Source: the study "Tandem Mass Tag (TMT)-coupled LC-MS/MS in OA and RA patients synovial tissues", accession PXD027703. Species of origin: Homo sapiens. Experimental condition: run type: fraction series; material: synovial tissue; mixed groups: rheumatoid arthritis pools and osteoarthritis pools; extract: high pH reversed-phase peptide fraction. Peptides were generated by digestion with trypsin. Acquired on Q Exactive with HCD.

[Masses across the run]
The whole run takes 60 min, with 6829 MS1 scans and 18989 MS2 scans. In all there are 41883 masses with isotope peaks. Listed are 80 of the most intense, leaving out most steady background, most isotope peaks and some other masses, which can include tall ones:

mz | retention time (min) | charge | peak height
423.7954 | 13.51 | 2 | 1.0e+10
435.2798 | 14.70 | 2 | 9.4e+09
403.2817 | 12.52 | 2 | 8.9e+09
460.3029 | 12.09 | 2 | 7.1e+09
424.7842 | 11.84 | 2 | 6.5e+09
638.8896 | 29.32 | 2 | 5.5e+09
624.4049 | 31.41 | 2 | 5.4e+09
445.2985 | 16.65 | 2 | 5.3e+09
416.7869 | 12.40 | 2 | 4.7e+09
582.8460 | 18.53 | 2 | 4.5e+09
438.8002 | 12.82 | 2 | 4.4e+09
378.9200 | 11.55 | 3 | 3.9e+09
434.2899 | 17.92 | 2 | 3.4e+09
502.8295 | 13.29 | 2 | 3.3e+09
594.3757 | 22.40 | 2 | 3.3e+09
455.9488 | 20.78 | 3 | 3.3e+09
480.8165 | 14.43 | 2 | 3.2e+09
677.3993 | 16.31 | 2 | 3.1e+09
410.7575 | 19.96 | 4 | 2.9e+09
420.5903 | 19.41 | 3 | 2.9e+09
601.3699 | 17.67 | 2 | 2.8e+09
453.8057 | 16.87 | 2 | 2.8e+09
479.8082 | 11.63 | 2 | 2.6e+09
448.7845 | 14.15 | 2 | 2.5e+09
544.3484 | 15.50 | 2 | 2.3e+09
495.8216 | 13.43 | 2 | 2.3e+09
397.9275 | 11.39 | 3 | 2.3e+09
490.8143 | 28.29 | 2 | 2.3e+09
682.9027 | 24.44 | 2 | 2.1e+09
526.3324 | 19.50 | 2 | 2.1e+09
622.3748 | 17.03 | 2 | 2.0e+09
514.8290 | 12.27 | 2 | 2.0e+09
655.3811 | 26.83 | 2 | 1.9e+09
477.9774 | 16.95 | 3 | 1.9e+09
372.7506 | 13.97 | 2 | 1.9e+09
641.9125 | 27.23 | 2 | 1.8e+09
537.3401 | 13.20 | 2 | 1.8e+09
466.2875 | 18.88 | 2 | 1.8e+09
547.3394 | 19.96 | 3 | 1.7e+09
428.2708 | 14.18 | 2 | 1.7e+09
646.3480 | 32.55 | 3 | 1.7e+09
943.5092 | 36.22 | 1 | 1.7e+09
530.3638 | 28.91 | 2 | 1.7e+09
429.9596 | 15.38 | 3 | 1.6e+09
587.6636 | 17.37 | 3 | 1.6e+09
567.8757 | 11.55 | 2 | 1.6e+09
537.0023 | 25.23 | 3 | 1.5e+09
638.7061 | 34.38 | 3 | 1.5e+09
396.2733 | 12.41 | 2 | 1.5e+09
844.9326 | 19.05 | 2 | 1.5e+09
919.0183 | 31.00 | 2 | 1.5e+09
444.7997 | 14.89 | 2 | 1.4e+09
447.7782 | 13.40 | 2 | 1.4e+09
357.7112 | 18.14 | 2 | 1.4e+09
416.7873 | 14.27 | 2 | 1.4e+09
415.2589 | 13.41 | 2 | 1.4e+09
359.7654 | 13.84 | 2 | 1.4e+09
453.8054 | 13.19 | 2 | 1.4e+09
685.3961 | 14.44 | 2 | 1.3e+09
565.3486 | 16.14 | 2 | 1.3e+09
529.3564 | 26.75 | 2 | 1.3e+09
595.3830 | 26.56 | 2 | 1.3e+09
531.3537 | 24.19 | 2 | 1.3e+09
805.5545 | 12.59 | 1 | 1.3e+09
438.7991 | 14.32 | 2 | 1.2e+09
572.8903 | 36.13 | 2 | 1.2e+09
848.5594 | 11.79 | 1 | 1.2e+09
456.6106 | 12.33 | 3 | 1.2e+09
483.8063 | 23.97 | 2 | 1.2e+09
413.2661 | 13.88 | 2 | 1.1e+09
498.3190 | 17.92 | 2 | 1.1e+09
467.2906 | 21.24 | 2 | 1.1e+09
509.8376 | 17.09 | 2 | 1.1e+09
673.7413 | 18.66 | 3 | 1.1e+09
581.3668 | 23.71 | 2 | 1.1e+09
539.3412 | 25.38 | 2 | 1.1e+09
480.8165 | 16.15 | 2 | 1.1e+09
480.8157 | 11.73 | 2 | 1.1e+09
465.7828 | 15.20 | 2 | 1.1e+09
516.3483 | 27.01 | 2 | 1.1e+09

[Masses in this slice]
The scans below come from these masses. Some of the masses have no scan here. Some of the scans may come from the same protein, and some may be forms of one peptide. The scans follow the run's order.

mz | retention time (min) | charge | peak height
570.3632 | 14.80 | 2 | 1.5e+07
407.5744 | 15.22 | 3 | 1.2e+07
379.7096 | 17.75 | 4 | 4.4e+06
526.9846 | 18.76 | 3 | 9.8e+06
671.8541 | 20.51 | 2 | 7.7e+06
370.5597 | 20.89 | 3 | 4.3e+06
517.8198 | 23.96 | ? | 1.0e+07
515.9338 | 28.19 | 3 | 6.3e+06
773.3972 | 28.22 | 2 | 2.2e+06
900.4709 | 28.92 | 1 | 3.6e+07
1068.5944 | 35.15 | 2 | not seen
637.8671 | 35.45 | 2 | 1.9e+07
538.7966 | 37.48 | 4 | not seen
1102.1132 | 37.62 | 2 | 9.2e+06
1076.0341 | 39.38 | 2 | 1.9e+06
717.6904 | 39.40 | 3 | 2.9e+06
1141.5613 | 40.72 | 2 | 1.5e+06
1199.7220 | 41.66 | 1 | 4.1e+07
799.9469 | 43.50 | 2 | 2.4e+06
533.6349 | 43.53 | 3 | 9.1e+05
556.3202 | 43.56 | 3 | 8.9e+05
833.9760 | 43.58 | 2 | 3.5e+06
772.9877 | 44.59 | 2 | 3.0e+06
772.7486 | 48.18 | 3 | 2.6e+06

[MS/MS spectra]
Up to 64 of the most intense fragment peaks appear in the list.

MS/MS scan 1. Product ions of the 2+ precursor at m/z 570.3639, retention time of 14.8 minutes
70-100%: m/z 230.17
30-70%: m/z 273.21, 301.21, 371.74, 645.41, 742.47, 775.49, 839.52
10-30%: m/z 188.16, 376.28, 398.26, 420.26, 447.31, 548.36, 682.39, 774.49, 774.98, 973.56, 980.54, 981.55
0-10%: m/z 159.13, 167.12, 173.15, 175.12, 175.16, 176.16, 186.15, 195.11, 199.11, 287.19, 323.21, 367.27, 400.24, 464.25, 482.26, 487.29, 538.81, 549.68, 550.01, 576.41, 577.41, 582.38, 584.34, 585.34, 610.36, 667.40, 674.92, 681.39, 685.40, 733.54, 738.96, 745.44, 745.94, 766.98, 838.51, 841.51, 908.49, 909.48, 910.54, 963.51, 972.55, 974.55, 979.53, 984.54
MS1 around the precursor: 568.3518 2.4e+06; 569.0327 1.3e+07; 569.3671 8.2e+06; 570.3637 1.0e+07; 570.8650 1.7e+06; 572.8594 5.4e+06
Interpretation: [+229.1629]-APPPTAK[+229.1629]
Estimated confidence: 98%
Not ruled out: none
Protein: Polyunsaturated fatty acid 5-lipoxygenase (ALOX5, P09917)
Assignments: 230.17 whole tag; 301.21 b1; 839.52 y6; 742.47 y5; 371.74 y5²⁺; 645.41 y4; 273.21 a1; 420.26 y6²⁺; 376.28 y1; 548.36 y3; 447.31 y2; 398.26 b2; 323.21 y4²⁺; 195.11 internal PP; 167.12 internal PP-CO; 464.25 internal PPPTA; 199.11 internal PT

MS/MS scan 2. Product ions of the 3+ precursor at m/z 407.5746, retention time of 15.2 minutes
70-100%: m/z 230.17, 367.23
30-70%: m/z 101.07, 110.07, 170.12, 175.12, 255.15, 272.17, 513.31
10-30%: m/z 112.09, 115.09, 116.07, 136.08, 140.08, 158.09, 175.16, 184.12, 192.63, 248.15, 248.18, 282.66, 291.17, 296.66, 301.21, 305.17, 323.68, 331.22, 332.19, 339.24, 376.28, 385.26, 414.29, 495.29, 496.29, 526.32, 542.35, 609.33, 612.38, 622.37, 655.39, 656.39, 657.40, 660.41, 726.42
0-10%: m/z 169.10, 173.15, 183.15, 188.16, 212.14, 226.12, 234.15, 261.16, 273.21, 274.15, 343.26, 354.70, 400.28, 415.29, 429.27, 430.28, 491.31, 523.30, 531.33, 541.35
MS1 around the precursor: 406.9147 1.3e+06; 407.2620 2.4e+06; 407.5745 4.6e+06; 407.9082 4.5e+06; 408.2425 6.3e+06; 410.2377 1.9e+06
Interpretation: [+229.1629]-HQNVQLPR
Estimated confidence: 99%
Not ruled out: none
Protein: Polypyrimidine tract-binding protein 1 (PTBP1, P26599)
Assignments: 230.17 whole tag; 367.23 b1; 175.12 y1; 255.15 y2-NH3; 513.31 y4; 110.07 imm H; 101.07 imm Q; 272.17 y2; 248.15 b2²⁺; 496.29 y4-NH3; 495.29 b2; 385.26 y3; 305.17 b3²⁺; 158.09 y1-NH3; 184.12 b1²⁺; 339.24 a1; 609.33 b3; 612.38 y5; 112.09 imm R-NH3; 296.66 b3-NH3²⁺; 726.42 y6; 354.70 b4²⁺

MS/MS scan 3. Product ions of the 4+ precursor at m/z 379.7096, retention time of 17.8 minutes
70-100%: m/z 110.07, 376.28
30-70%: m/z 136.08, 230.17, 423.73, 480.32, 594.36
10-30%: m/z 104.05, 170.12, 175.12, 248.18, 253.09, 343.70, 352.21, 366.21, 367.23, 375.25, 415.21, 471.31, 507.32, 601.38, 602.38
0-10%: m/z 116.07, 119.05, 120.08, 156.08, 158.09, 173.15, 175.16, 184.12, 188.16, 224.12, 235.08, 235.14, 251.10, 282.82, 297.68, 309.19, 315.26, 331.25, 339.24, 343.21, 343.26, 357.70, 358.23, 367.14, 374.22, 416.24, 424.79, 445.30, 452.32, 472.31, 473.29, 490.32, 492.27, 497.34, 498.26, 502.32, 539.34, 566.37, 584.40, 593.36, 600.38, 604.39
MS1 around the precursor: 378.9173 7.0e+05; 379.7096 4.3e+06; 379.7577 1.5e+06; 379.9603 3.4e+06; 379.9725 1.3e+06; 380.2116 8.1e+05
Interpretation: [+229.1629]-HLNHDYMK[+229.1629]
Estimated confidence: 99%
Not ruled out: none
Protein: Protein Niban 1 (NIBAN1, Q9BZQ8)
Assignments: 110.07 imm H; 376.28 y1; 136.08 imm Y; 230.17 whole tag; 423.73 b5²⁺; 594.36 b3; 480.32 b2; 367.23 b1; 507.32 y2; 104.05 imm M; 366.21 b4²⁺; 253.09 internal HD; 415.21 b5-NH3²⁺; 357.70 b4-NH3²⁺; 339.24 a1; 297.68 b3²⁺; 282.82 b5³⁺; 184.12 b1²⁺; 452.32 a2; 566.37 a3; 367.14 internal NHD

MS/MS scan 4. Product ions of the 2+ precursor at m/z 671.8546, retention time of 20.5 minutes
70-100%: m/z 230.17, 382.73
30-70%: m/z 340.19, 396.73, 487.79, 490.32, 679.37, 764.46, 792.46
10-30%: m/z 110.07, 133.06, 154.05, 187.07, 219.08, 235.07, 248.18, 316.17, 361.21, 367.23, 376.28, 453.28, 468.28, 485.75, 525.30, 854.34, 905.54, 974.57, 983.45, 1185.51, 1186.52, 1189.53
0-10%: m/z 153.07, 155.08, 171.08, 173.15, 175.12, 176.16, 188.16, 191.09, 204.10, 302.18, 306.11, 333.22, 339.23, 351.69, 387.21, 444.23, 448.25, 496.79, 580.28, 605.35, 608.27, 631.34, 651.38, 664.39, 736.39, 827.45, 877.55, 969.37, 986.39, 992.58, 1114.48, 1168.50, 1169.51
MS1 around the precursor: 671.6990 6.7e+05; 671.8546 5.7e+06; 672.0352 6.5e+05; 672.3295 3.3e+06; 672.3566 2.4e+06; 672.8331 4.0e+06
Interpretation: [+229.1629]-HTGPGILSM[+15.9949]AN
Estimated confidence: 95%
Not ruled out: none
Protein: Peptidyl-prolyl cis-trans isomerase A (PPIA, P62937) (or a close relative)
Assignments: 230.17 whole tag; 340.19 b5²⁺; 679.37 b5; 792.46 b6; 396.73 b6²⁺; 764.46 a6; 487.79 b8-H2O²⁺; 525.30 b3; 367.23 b1; 905.54 b7; 468.28 b2; 133.06 y1; 453.28 b7²⁺; 110.07 imm H; 974.57 b8-H2O; 187.07 y2-NH3; 204.10 y2; 496.79 b8²⁺; 306.11 internal SM[+15.9949]A; 339.23 a1; 992.58 b8; 877.55 a7; 651.38 a5

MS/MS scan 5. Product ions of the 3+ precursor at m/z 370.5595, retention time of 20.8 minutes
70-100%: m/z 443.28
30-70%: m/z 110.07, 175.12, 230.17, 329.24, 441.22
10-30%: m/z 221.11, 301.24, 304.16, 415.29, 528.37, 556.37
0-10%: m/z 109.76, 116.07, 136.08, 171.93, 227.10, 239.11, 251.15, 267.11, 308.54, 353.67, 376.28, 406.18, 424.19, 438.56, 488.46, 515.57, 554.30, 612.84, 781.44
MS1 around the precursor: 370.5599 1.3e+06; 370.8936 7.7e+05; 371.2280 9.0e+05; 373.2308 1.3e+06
Interpretation: [+229.1629]-VNLLHER
Estimated confidence: 99%
Not ruled out: none
Protein: Protein Niban 1 (NIBAN1, Q9BZQ8)
Assignments: 443.28 b2; 110.07 imm H; 441.22 y3; 175.12 y1; 329.24 b1; 230.17 whole tag; 556.37 b3; 528.37 a3; 304.16 y2; 221.11 y3²⁺; 301.24 a1; 415.29 a2; 424.19 y3-NH3; 267.11 internal HE; 554.30 y4; 251.15 internal LH; 781.44 y6; 239.11 internal HE-CO

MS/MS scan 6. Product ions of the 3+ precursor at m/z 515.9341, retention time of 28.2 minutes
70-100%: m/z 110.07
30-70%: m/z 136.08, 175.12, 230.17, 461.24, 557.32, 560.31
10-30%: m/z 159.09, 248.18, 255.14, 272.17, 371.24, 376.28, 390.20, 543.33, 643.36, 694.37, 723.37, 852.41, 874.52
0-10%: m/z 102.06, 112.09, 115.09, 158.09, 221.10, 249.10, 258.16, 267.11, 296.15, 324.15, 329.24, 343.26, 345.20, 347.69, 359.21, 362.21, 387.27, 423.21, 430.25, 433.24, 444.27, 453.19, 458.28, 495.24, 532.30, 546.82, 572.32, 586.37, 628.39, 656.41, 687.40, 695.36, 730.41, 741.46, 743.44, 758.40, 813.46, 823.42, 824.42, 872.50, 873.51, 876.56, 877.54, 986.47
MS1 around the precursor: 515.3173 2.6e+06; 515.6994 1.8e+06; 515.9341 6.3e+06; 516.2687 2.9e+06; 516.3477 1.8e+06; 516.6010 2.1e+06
Interpretation: [+229.1629]-C[+57.0215]AVYEHWVPR
Estimated confidence: 99%
Not ruled out: none
Protein: UDP-glucose 6-dehydrogenase (UGDH, O60701)
Assignments: 110.07 imm H; 175.12 y1; 560.31 b3; 557.32 y4; 461.24 b2; 136.08 imm Y; 230.17 whole tag; 272.17 y2; 723.37 b4; 390.20 b1; 852.41 b5; 255.14 y2-NH3; 159.09 imm W; 371.24 y3; 694.37 y5; 158.09 y1-NH3; 102.06 imm E; 824.42 a5; 433.24 a2; 324.15 internal HW; 823.42 y6; 347.69 y5²⁺; 296.15 internal HW-CO; 362.21 a1; 112.09 imm R-NH3; 249.10 internal EH-H2O; 495.24 b6²⁺; 453.19 internal EHW; 423.21 internal HWV; 267.11 internal EH

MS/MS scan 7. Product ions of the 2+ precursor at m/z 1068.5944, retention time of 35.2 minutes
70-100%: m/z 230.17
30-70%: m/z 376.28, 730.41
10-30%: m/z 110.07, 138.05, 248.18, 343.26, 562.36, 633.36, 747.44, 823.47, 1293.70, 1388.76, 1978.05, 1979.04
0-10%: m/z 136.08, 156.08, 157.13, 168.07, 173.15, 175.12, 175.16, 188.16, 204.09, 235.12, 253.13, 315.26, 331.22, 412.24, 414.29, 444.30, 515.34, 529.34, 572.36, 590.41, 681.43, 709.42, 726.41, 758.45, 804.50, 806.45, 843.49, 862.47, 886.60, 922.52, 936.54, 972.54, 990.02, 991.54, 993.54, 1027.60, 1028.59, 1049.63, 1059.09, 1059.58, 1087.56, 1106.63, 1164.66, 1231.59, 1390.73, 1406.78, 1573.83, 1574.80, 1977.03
Interpretation: [+229.1629]-IATGHNIIDELPPC[+57.0215]K[+229.1629]
Estimated confidence: 90%
Not ruled out: none
Protein: Synaptophysin-like protein 1 (SYPL1, Q16563)
Assignments: 230.17 whole tag; 730.41 y4; 376.28 y1; 343.26 b1; 1388.76 b11-H2O; 823.47 b6; 633.36 y3; 110.07 imm H; 1293.70 b10; 1164.66 b9; 1059.58 precursor-H2O²⁺; 1406.78 b11; 572.36 b4; 315.26 a1; 709.42 b5; 1049.63 b8; 1087.56 y7; 843.49 y5; 414.29 b2; 936.54 b7; 806.45 b6-NH3; 972.54 y6; 515.34 b3

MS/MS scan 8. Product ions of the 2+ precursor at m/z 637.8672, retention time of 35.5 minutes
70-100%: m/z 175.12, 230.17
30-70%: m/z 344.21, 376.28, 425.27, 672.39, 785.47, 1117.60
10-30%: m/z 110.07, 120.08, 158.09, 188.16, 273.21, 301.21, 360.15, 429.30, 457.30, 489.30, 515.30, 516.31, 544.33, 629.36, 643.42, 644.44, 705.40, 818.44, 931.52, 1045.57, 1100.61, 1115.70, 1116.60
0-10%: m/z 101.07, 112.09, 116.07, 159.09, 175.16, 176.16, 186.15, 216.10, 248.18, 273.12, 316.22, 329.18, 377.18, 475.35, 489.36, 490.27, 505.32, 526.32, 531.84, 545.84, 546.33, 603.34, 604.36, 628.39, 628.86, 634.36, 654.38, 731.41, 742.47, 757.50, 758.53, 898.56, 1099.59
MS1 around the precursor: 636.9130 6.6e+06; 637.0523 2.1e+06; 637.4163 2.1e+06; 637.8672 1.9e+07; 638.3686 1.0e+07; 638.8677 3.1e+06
Interpretation: [+229.1629]-NLSQILSDR
Estimated confidence: 99%
Not ruled out: none
Protein: Stomatin (STOM, P27105)
Assignments: 230.17 whole tag; 175.12 y1; 672.39 b4; 785.47 b5; 344.21 b1; 1100.61 b8; 818.44 y7; 544.33 b3; 457.30 b2; 158.09 y1-NH3; 931.52 y8; 429.30 a2; 360.15 y3-NH3; 898.56 b6; 316.22 a1; 273.12 y2-NH3; 216.10 internal SQ; 112.09 imm R-NH3; 101.07 imm Q; 628.86 precursor-H2O²⁺; 654.38 b4-H2O; 329.18 internal LSQ; 526.32 b3-H2O; 377.18 y3; 490.27 y4; 731.41 y6

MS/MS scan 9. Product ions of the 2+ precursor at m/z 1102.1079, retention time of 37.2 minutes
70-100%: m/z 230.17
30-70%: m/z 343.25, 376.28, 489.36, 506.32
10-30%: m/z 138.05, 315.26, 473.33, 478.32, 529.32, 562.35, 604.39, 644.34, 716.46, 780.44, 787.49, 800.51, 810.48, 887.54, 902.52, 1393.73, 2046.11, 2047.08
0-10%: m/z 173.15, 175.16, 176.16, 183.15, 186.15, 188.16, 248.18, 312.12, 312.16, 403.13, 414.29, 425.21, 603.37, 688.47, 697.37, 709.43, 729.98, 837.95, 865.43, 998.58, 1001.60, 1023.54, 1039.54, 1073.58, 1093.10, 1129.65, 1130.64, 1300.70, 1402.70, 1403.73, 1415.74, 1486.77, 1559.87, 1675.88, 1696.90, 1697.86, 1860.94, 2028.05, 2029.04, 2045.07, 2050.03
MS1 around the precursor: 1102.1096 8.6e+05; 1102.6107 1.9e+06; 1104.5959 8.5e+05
Interpretation: [+229.1629]-IADDK[+229.1629]YNDTFWK[+229.1629]
Estimated confidence: 99%
Not ruled out: none
Protein: Endoplasmin (HSP90B1, P14625)
Assignments: 230.17 whole tag; 343.25 b1; 376.28 y1; 315.26 a1; 810.48 y4; 780.44 y8²⁺; 529.32 b3; 562.35 y2; 644.34 b4; 1393.73 b8; 1093.10 precursor-H2O²⁺; 837.95 y9²⁺; 1039.54 y6; 1860.94 y11; 1001.60 b5; 414.29 b2; 709.43 y3; 697.37 b8²⁺; 1559.87 y8

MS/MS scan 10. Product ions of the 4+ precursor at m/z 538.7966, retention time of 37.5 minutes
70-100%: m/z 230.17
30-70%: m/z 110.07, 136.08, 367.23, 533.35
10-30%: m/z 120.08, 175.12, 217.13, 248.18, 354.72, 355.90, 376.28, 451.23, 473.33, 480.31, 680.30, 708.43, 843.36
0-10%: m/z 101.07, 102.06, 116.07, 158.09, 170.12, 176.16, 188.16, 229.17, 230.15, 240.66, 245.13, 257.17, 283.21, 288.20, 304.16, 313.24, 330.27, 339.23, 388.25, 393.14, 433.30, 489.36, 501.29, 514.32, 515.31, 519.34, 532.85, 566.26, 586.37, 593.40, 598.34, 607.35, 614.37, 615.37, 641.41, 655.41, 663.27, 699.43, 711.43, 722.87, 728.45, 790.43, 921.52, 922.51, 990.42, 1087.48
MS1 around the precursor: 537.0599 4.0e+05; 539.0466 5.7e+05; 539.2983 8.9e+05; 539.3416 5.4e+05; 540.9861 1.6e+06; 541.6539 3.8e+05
Interpretation: [+229.1629]-HLLDK[+229.1629]PFYNDFER
Estimated confidence: 99%
Not ruled out: none
Protein: Polyunsaturated fatty acid 5-lipoxygenase (ALOX5, P09917)
Assignments: 230.17 whole tag; 367.23 b1; 110.07 imm H; 136.08 imm Y; 533.35 b5²⁺; 480.31 b2; 120.08 imm F; 175.12 y1; 451.23 y3; 708.43 b4; 680.30 y5; 843.36 y6; 217.13 internal PF-CO; 354.72 b4²⁺; 355.90 b5³⁺; 566.26 y4; 990.42 y7; 339.23 a1; 663.27 y5-NH3; 655.41 b7²⁺; 102.06 imm E; 304.16 y2; 245.13 internal PF; 586.37 internal LDK[+229.1629]; 1087.48 y8; 240.66 b2²⁺; 393.14 internal YND; 722.87 y9²⁺; 158.09 y1-NH3; 593.40 b3; 388.25 b6³⁺

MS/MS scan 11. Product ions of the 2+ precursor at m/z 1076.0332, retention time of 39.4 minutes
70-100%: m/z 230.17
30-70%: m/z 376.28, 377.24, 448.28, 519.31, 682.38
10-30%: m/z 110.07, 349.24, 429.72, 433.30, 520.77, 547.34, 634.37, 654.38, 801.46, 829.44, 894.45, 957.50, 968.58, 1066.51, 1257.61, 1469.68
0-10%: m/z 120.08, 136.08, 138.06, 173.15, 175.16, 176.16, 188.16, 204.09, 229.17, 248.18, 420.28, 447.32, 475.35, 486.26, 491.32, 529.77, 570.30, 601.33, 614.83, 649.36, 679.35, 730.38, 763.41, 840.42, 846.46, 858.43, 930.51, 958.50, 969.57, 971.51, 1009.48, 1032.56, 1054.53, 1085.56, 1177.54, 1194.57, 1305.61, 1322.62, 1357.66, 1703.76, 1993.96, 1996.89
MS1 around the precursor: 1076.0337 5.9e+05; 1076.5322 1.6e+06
Interpretation: [+229.1629]-FAAYFQQGDMESNGK[+229.1629]
Estimated confidence: 99%
Not ruled out: none
Protein: Glucose-6-phosphate isomerase (GPI, P06744)
Assignments: 230.17 whole tag; 519.31 b3; 448.28 b2; 682.38 b4; 377.24 b1; 376.28 y1; 894.45 y6; 634.37 y4; 433.30 y2; 1066.51 y8; 829.44 b5; 349.24 a1; 957.50 b6; 654.38 a4; 1257.61 b9; 547.34 y3; 1469.68 y11; 420.28 a2; 1194.57 y9; 1085.56 b7; 763.41 y5; 1177.54 y9-NH3; 1322.62 y10; 120.08 imm F; 491.32 a3; 136.08 imm Y; 1009.48 y7

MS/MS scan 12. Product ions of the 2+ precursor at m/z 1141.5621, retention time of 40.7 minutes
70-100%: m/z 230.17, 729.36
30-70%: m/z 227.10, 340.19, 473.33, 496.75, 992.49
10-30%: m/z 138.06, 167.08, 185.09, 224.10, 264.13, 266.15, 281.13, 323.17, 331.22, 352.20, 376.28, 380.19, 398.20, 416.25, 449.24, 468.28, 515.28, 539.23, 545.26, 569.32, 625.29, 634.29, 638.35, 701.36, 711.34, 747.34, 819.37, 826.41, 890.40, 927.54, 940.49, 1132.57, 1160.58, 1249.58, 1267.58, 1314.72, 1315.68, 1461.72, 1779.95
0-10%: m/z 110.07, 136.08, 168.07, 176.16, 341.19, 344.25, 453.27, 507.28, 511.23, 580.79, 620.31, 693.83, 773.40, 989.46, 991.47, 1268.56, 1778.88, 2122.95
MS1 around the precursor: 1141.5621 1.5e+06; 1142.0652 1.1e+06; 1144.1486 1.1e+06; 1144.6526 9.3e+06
Interpretation: [+229.1629]-WQC[+57.0215]DAVLYGEQGQPWGR at M+3
Estimated confidence: 50%
Not ruled out: [+229.1629]-WQC[+57.0215]DAVLYGEQ[+0.9840]GQPWGR at M+2 (prob. 5%)
Either deamidation, or the instrument picked a heavier isotope.
Protein: Integrin alpha-M (ITGAM, P11215), if the peptide is right
Assignments (top candidate): 230.17 whole tag; 819.37 b4; 416.25 b1; 515.28 y4; 890.40 b5; 989.46 b6; 136.08 imm Y

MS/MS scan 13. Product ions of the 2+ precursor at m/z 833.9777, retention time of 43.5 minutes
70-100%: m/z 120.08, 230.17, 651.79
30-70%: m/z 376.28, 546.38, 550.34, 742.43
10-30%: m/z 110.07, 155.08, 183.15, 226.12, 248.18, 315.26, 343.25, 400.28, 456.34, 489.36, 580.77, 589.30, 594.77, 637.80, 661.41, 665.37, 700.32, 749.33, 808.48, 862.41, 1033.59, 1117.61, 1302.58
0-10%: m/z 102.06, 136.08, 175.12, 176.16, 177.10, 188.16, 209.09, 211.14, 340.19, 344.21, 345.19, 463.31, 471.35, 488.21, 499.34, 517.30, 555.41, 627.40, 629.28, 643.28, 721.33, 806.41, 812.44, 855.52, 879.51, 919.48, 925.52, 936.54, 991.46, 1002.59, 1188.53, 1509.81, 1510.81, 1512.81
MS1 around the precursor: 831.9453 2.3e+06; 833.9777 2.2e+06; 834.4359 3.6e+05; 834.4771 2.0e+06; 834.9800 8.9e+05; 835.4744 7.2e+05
Interpretation: [+229.1629]-LGVQDLFN[+0.9840]SSK[+229.1629]
Estimated confidence: 99%
Not ruled out: none
Protein: Leukocyte elastase inhibitor (SERPINB1, P30740)
Assignments: 230.17 whole tag; 120.08 imm F; 376.28 y1; 550.34 y3; 742.43 b5; 343.25 b1; 665.37 y4; 1117.61 b8; 315.26 a1; 400.28 b2; 499.34 b3; 855.52 b6; 812.44 y5; 925.52 y6; 463.31 y2; 471.35 a3; 627.40 b4; 1002.59 b7

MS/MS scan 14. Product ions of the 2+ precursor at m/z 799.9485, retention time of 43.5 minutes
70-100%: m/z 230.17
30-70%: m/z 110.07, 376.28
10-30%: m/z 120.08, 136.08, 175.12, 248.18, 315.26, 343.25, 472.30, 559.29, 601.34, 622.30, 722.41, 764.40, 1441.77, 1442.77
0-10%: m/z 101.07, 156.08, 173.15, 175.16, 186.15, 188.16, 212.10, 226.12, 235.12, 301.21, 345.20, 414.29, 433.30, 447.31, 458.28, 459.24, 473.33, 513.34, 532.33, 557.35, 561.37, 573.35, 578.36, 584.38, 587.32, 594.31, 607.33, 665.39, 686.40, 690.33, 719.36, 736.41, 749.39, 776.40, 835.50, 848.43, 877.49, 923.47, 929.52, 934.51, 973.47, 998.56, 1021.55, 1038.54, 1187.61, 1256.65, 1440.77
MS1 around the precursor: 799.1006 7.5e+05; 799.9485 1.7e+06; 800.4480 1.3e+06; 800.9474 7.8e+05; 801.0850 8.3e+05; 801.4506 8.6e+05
Interpretation: [+229.1629]-LEEYLGSMAK[+229.1629]
Estimated confidence: 99%
Not ruled out: none
Protein: Exocyst complex component 7 (EXOC7, Q9UPT5)
Assignments: 230.17 whole tag; 376.28 y1; 343.25 b1; 136.08 imm Y; 601.34 b3; 722.41 y5; 315.26 a1; 764.40 b4; 472.30 b2; 447.31 y2; 835.50 y6; 877.49 b5; 998.56 y7; 736.41 a4; 1256.65 y9; 1021.55 b7; 934.51 b6; 573.35 a3; 578.36 y3; 665.39 y4

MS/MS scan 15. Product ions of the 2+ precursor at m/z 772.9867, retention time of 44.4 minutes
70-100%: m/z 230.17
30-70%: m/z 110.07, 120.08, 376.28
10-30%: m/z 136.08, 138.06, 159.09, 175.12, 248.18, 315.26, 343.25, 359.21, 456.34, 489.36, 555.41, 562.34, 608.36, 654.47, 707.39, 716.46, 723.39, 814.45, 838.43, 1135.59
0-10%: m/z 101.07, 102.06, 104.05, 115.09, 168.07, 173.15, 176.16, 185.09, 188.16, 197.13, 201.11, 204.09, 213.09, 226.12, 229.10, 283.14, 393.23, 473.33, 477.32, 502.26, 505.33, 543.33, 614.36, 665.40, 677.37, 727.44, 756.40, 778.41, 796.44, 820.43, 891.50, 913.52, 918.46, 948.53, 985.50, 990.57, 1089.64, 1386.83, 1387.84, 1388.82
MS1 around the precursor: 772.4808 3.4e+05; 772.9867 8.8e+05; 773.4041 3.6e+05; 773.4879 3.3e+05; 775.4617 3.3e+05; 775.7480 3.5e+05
Interpretation: [+229.1629]-ILVVITDGEK[+229.1629]
Estimated confidence: 99%
Not ruled out: none
Protein: Integrin alpha-M (ITGAM, P11215)
Assignments: 230.17 whole tag; 376.28 y1; 562.34 y3; 343.25 b1; 456.34 b2; 555.41 b3; 654.47 b4; 315.26 a1; 891.50 y6; 990.57 y7; 778.41 y5; 102.06 imm E; 1089.64 y8; 677.37 y4

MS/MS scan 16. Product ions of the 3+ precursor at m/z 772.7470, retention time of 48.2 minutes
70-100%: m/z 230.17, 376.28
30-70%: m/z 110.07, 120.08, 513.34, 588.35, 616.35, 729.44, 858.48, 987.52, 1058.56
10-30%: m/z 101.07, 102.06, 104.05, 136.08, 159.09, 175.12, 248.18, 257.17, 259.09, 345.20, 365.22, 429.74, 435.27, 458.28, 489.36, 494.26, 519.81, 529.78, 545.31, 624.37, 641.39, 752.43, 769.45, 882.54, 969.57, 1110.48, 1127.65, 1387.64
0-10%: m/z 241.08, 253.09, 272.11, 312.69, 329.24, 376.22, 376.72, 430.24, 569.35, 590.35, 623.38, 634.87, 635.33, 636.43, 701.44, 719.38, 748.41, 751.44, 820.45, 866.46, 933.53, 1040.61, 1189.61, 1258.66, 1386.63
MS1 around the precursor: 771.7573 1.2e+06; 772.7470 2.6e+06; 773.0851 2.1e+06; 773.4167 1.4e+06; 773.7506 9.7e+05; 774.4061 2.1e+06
Interpretation: [+229.1629]-DISAIEEAMSASLQQHK[+229.1629]
Estimated confidence: 99%
Not ruled out: none
Protein: Exocyst complex component 4 (EXOC4, Q96A65)
Assignments: 376.28 y1; 230.17 whole tag; 729.44 b5; 616.35 b4; 513.34 y2; 110.07 imm H; 858.48 b6; 987.52 b7; 1058.56 b8; 588.35 a4; 102.06 imm E; 641.39 y3; 259.09 internal EE; 104.05 imm M; 969.57 y6; 769.45 y4; 624.37 y3-NH3; 345.20 b1; 752.43 y4-NH3; 545.31 b3; 1127.65 y8; 882.54 y5; 458.28 b2; 101.07 imm Q; 257.17 y2²⁺; 376.72 y4-NH3²⁺; 1189.61 b9; 701.44 a5; 1040.61 y7; 751.44 y4-H2O; 312.69 y3-NH3²⁺; 623.38 y3-H2O; 241.08 internal EE-H2O

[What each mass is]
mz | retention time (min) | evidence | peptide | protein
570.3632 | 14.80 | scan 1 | [+229.1629]-APPPTAK[+229.1629] | ALOX5
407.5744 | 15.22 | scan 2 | [+229.1629]-HQNVQLPR | PTBP1
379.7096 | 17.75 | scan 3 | [+229.1629]-HLNHDYMK[+229.1629] | NIBAN1
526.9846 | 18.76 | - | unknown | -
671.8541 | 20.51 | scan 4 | [+229.1629]-HTGPGILSM[+15.9949]AN | PPIA (or a close relative)
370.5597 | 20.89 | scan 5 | [+229.1629]-VNLLHER | NIBAN1
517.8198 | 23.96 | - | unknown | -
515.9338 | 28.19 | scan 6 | [+229.1629]-C[+57.0215]AVYEHWVPR | UGDH
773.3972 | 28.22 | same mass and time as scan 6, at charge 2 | [+229.1629]-C[+57.0215]AVYEHWVPR | UGDH
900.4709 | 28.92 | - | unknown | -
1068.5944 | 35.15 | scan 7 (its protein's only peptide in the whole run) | [+229.1629]-IATGHNIIDELPPC[+57.0215]K[+229.1629] | SYPL1 (rests on one peptide)
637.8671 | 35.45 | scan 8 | [+229.1629]-NLSQILSDR | STOM
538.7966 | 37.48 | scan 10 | [+229.1629]-HLLDK[+229.1629]PFYNDFER | ALOX5
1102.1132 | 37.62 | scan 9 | [+229.1629]-IADDK[+229.1629]YNDTFWK[+229.1629] | HSP90B1
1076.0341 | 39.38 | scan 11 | [+229.1629]-FAAYFQQGDMESNGK[+229.1629] | GPI
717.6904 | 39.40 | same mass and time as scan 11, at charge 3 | [+229.1629]-FAAYFQQGDMESNGK[+229.1629] | GPI
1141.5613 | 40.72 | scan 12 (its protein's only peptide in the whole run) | [+229.1629]-WQC[+57.0215]DAVLYGEQGQPWGR at M+3 (uncertain) | ITGAM, if the peptide is right (rests on one peptide)
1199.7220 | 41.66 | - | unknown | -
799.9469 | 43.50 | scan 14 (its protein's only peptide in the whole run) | [+229.1629]-LEEYLGSMAK[+229.1629] | EXOC7 (rests on one peptide)
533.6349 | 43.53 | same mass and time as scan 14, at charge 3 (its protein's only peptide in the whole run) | [+229.1629]-LEEYLGSMAK[+229.1629] | EXOC7 (rests on one peptide)
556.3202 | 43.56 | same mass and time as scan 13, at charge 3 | [+229.1629]-LGVQDLFN[+0.9840]SSK[+229.1629] | SERPINB1
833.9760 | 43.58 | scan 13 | [+229.1629]-LGVQDLFN[+0.9840]SSK[+229.1629] | SERPINB1
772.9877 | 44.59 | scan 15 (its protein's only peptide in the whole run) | [+229.1629]-ILVVITDGEK[+229.1629] | ITGAM (rests on one peptide)
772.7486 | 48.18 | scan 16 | [+229.1629]-DISAIEEAMSASLQQHK[+229.1629] | EXOC4

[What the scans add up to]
- Scans 1 and 10: 2 peptides of Polyunsaturated fatty acid 5-lipoxygenase (ALOX5, P09917). These scans cover residues 36-48 and 574-580 of its 674 residues.
- Scans 3 and 5: 2 peptides of Protein Niban 1 (NIBAN1, Q9BZQ8). These scans cover residues 197-204 and 413-419 of its 928 residues.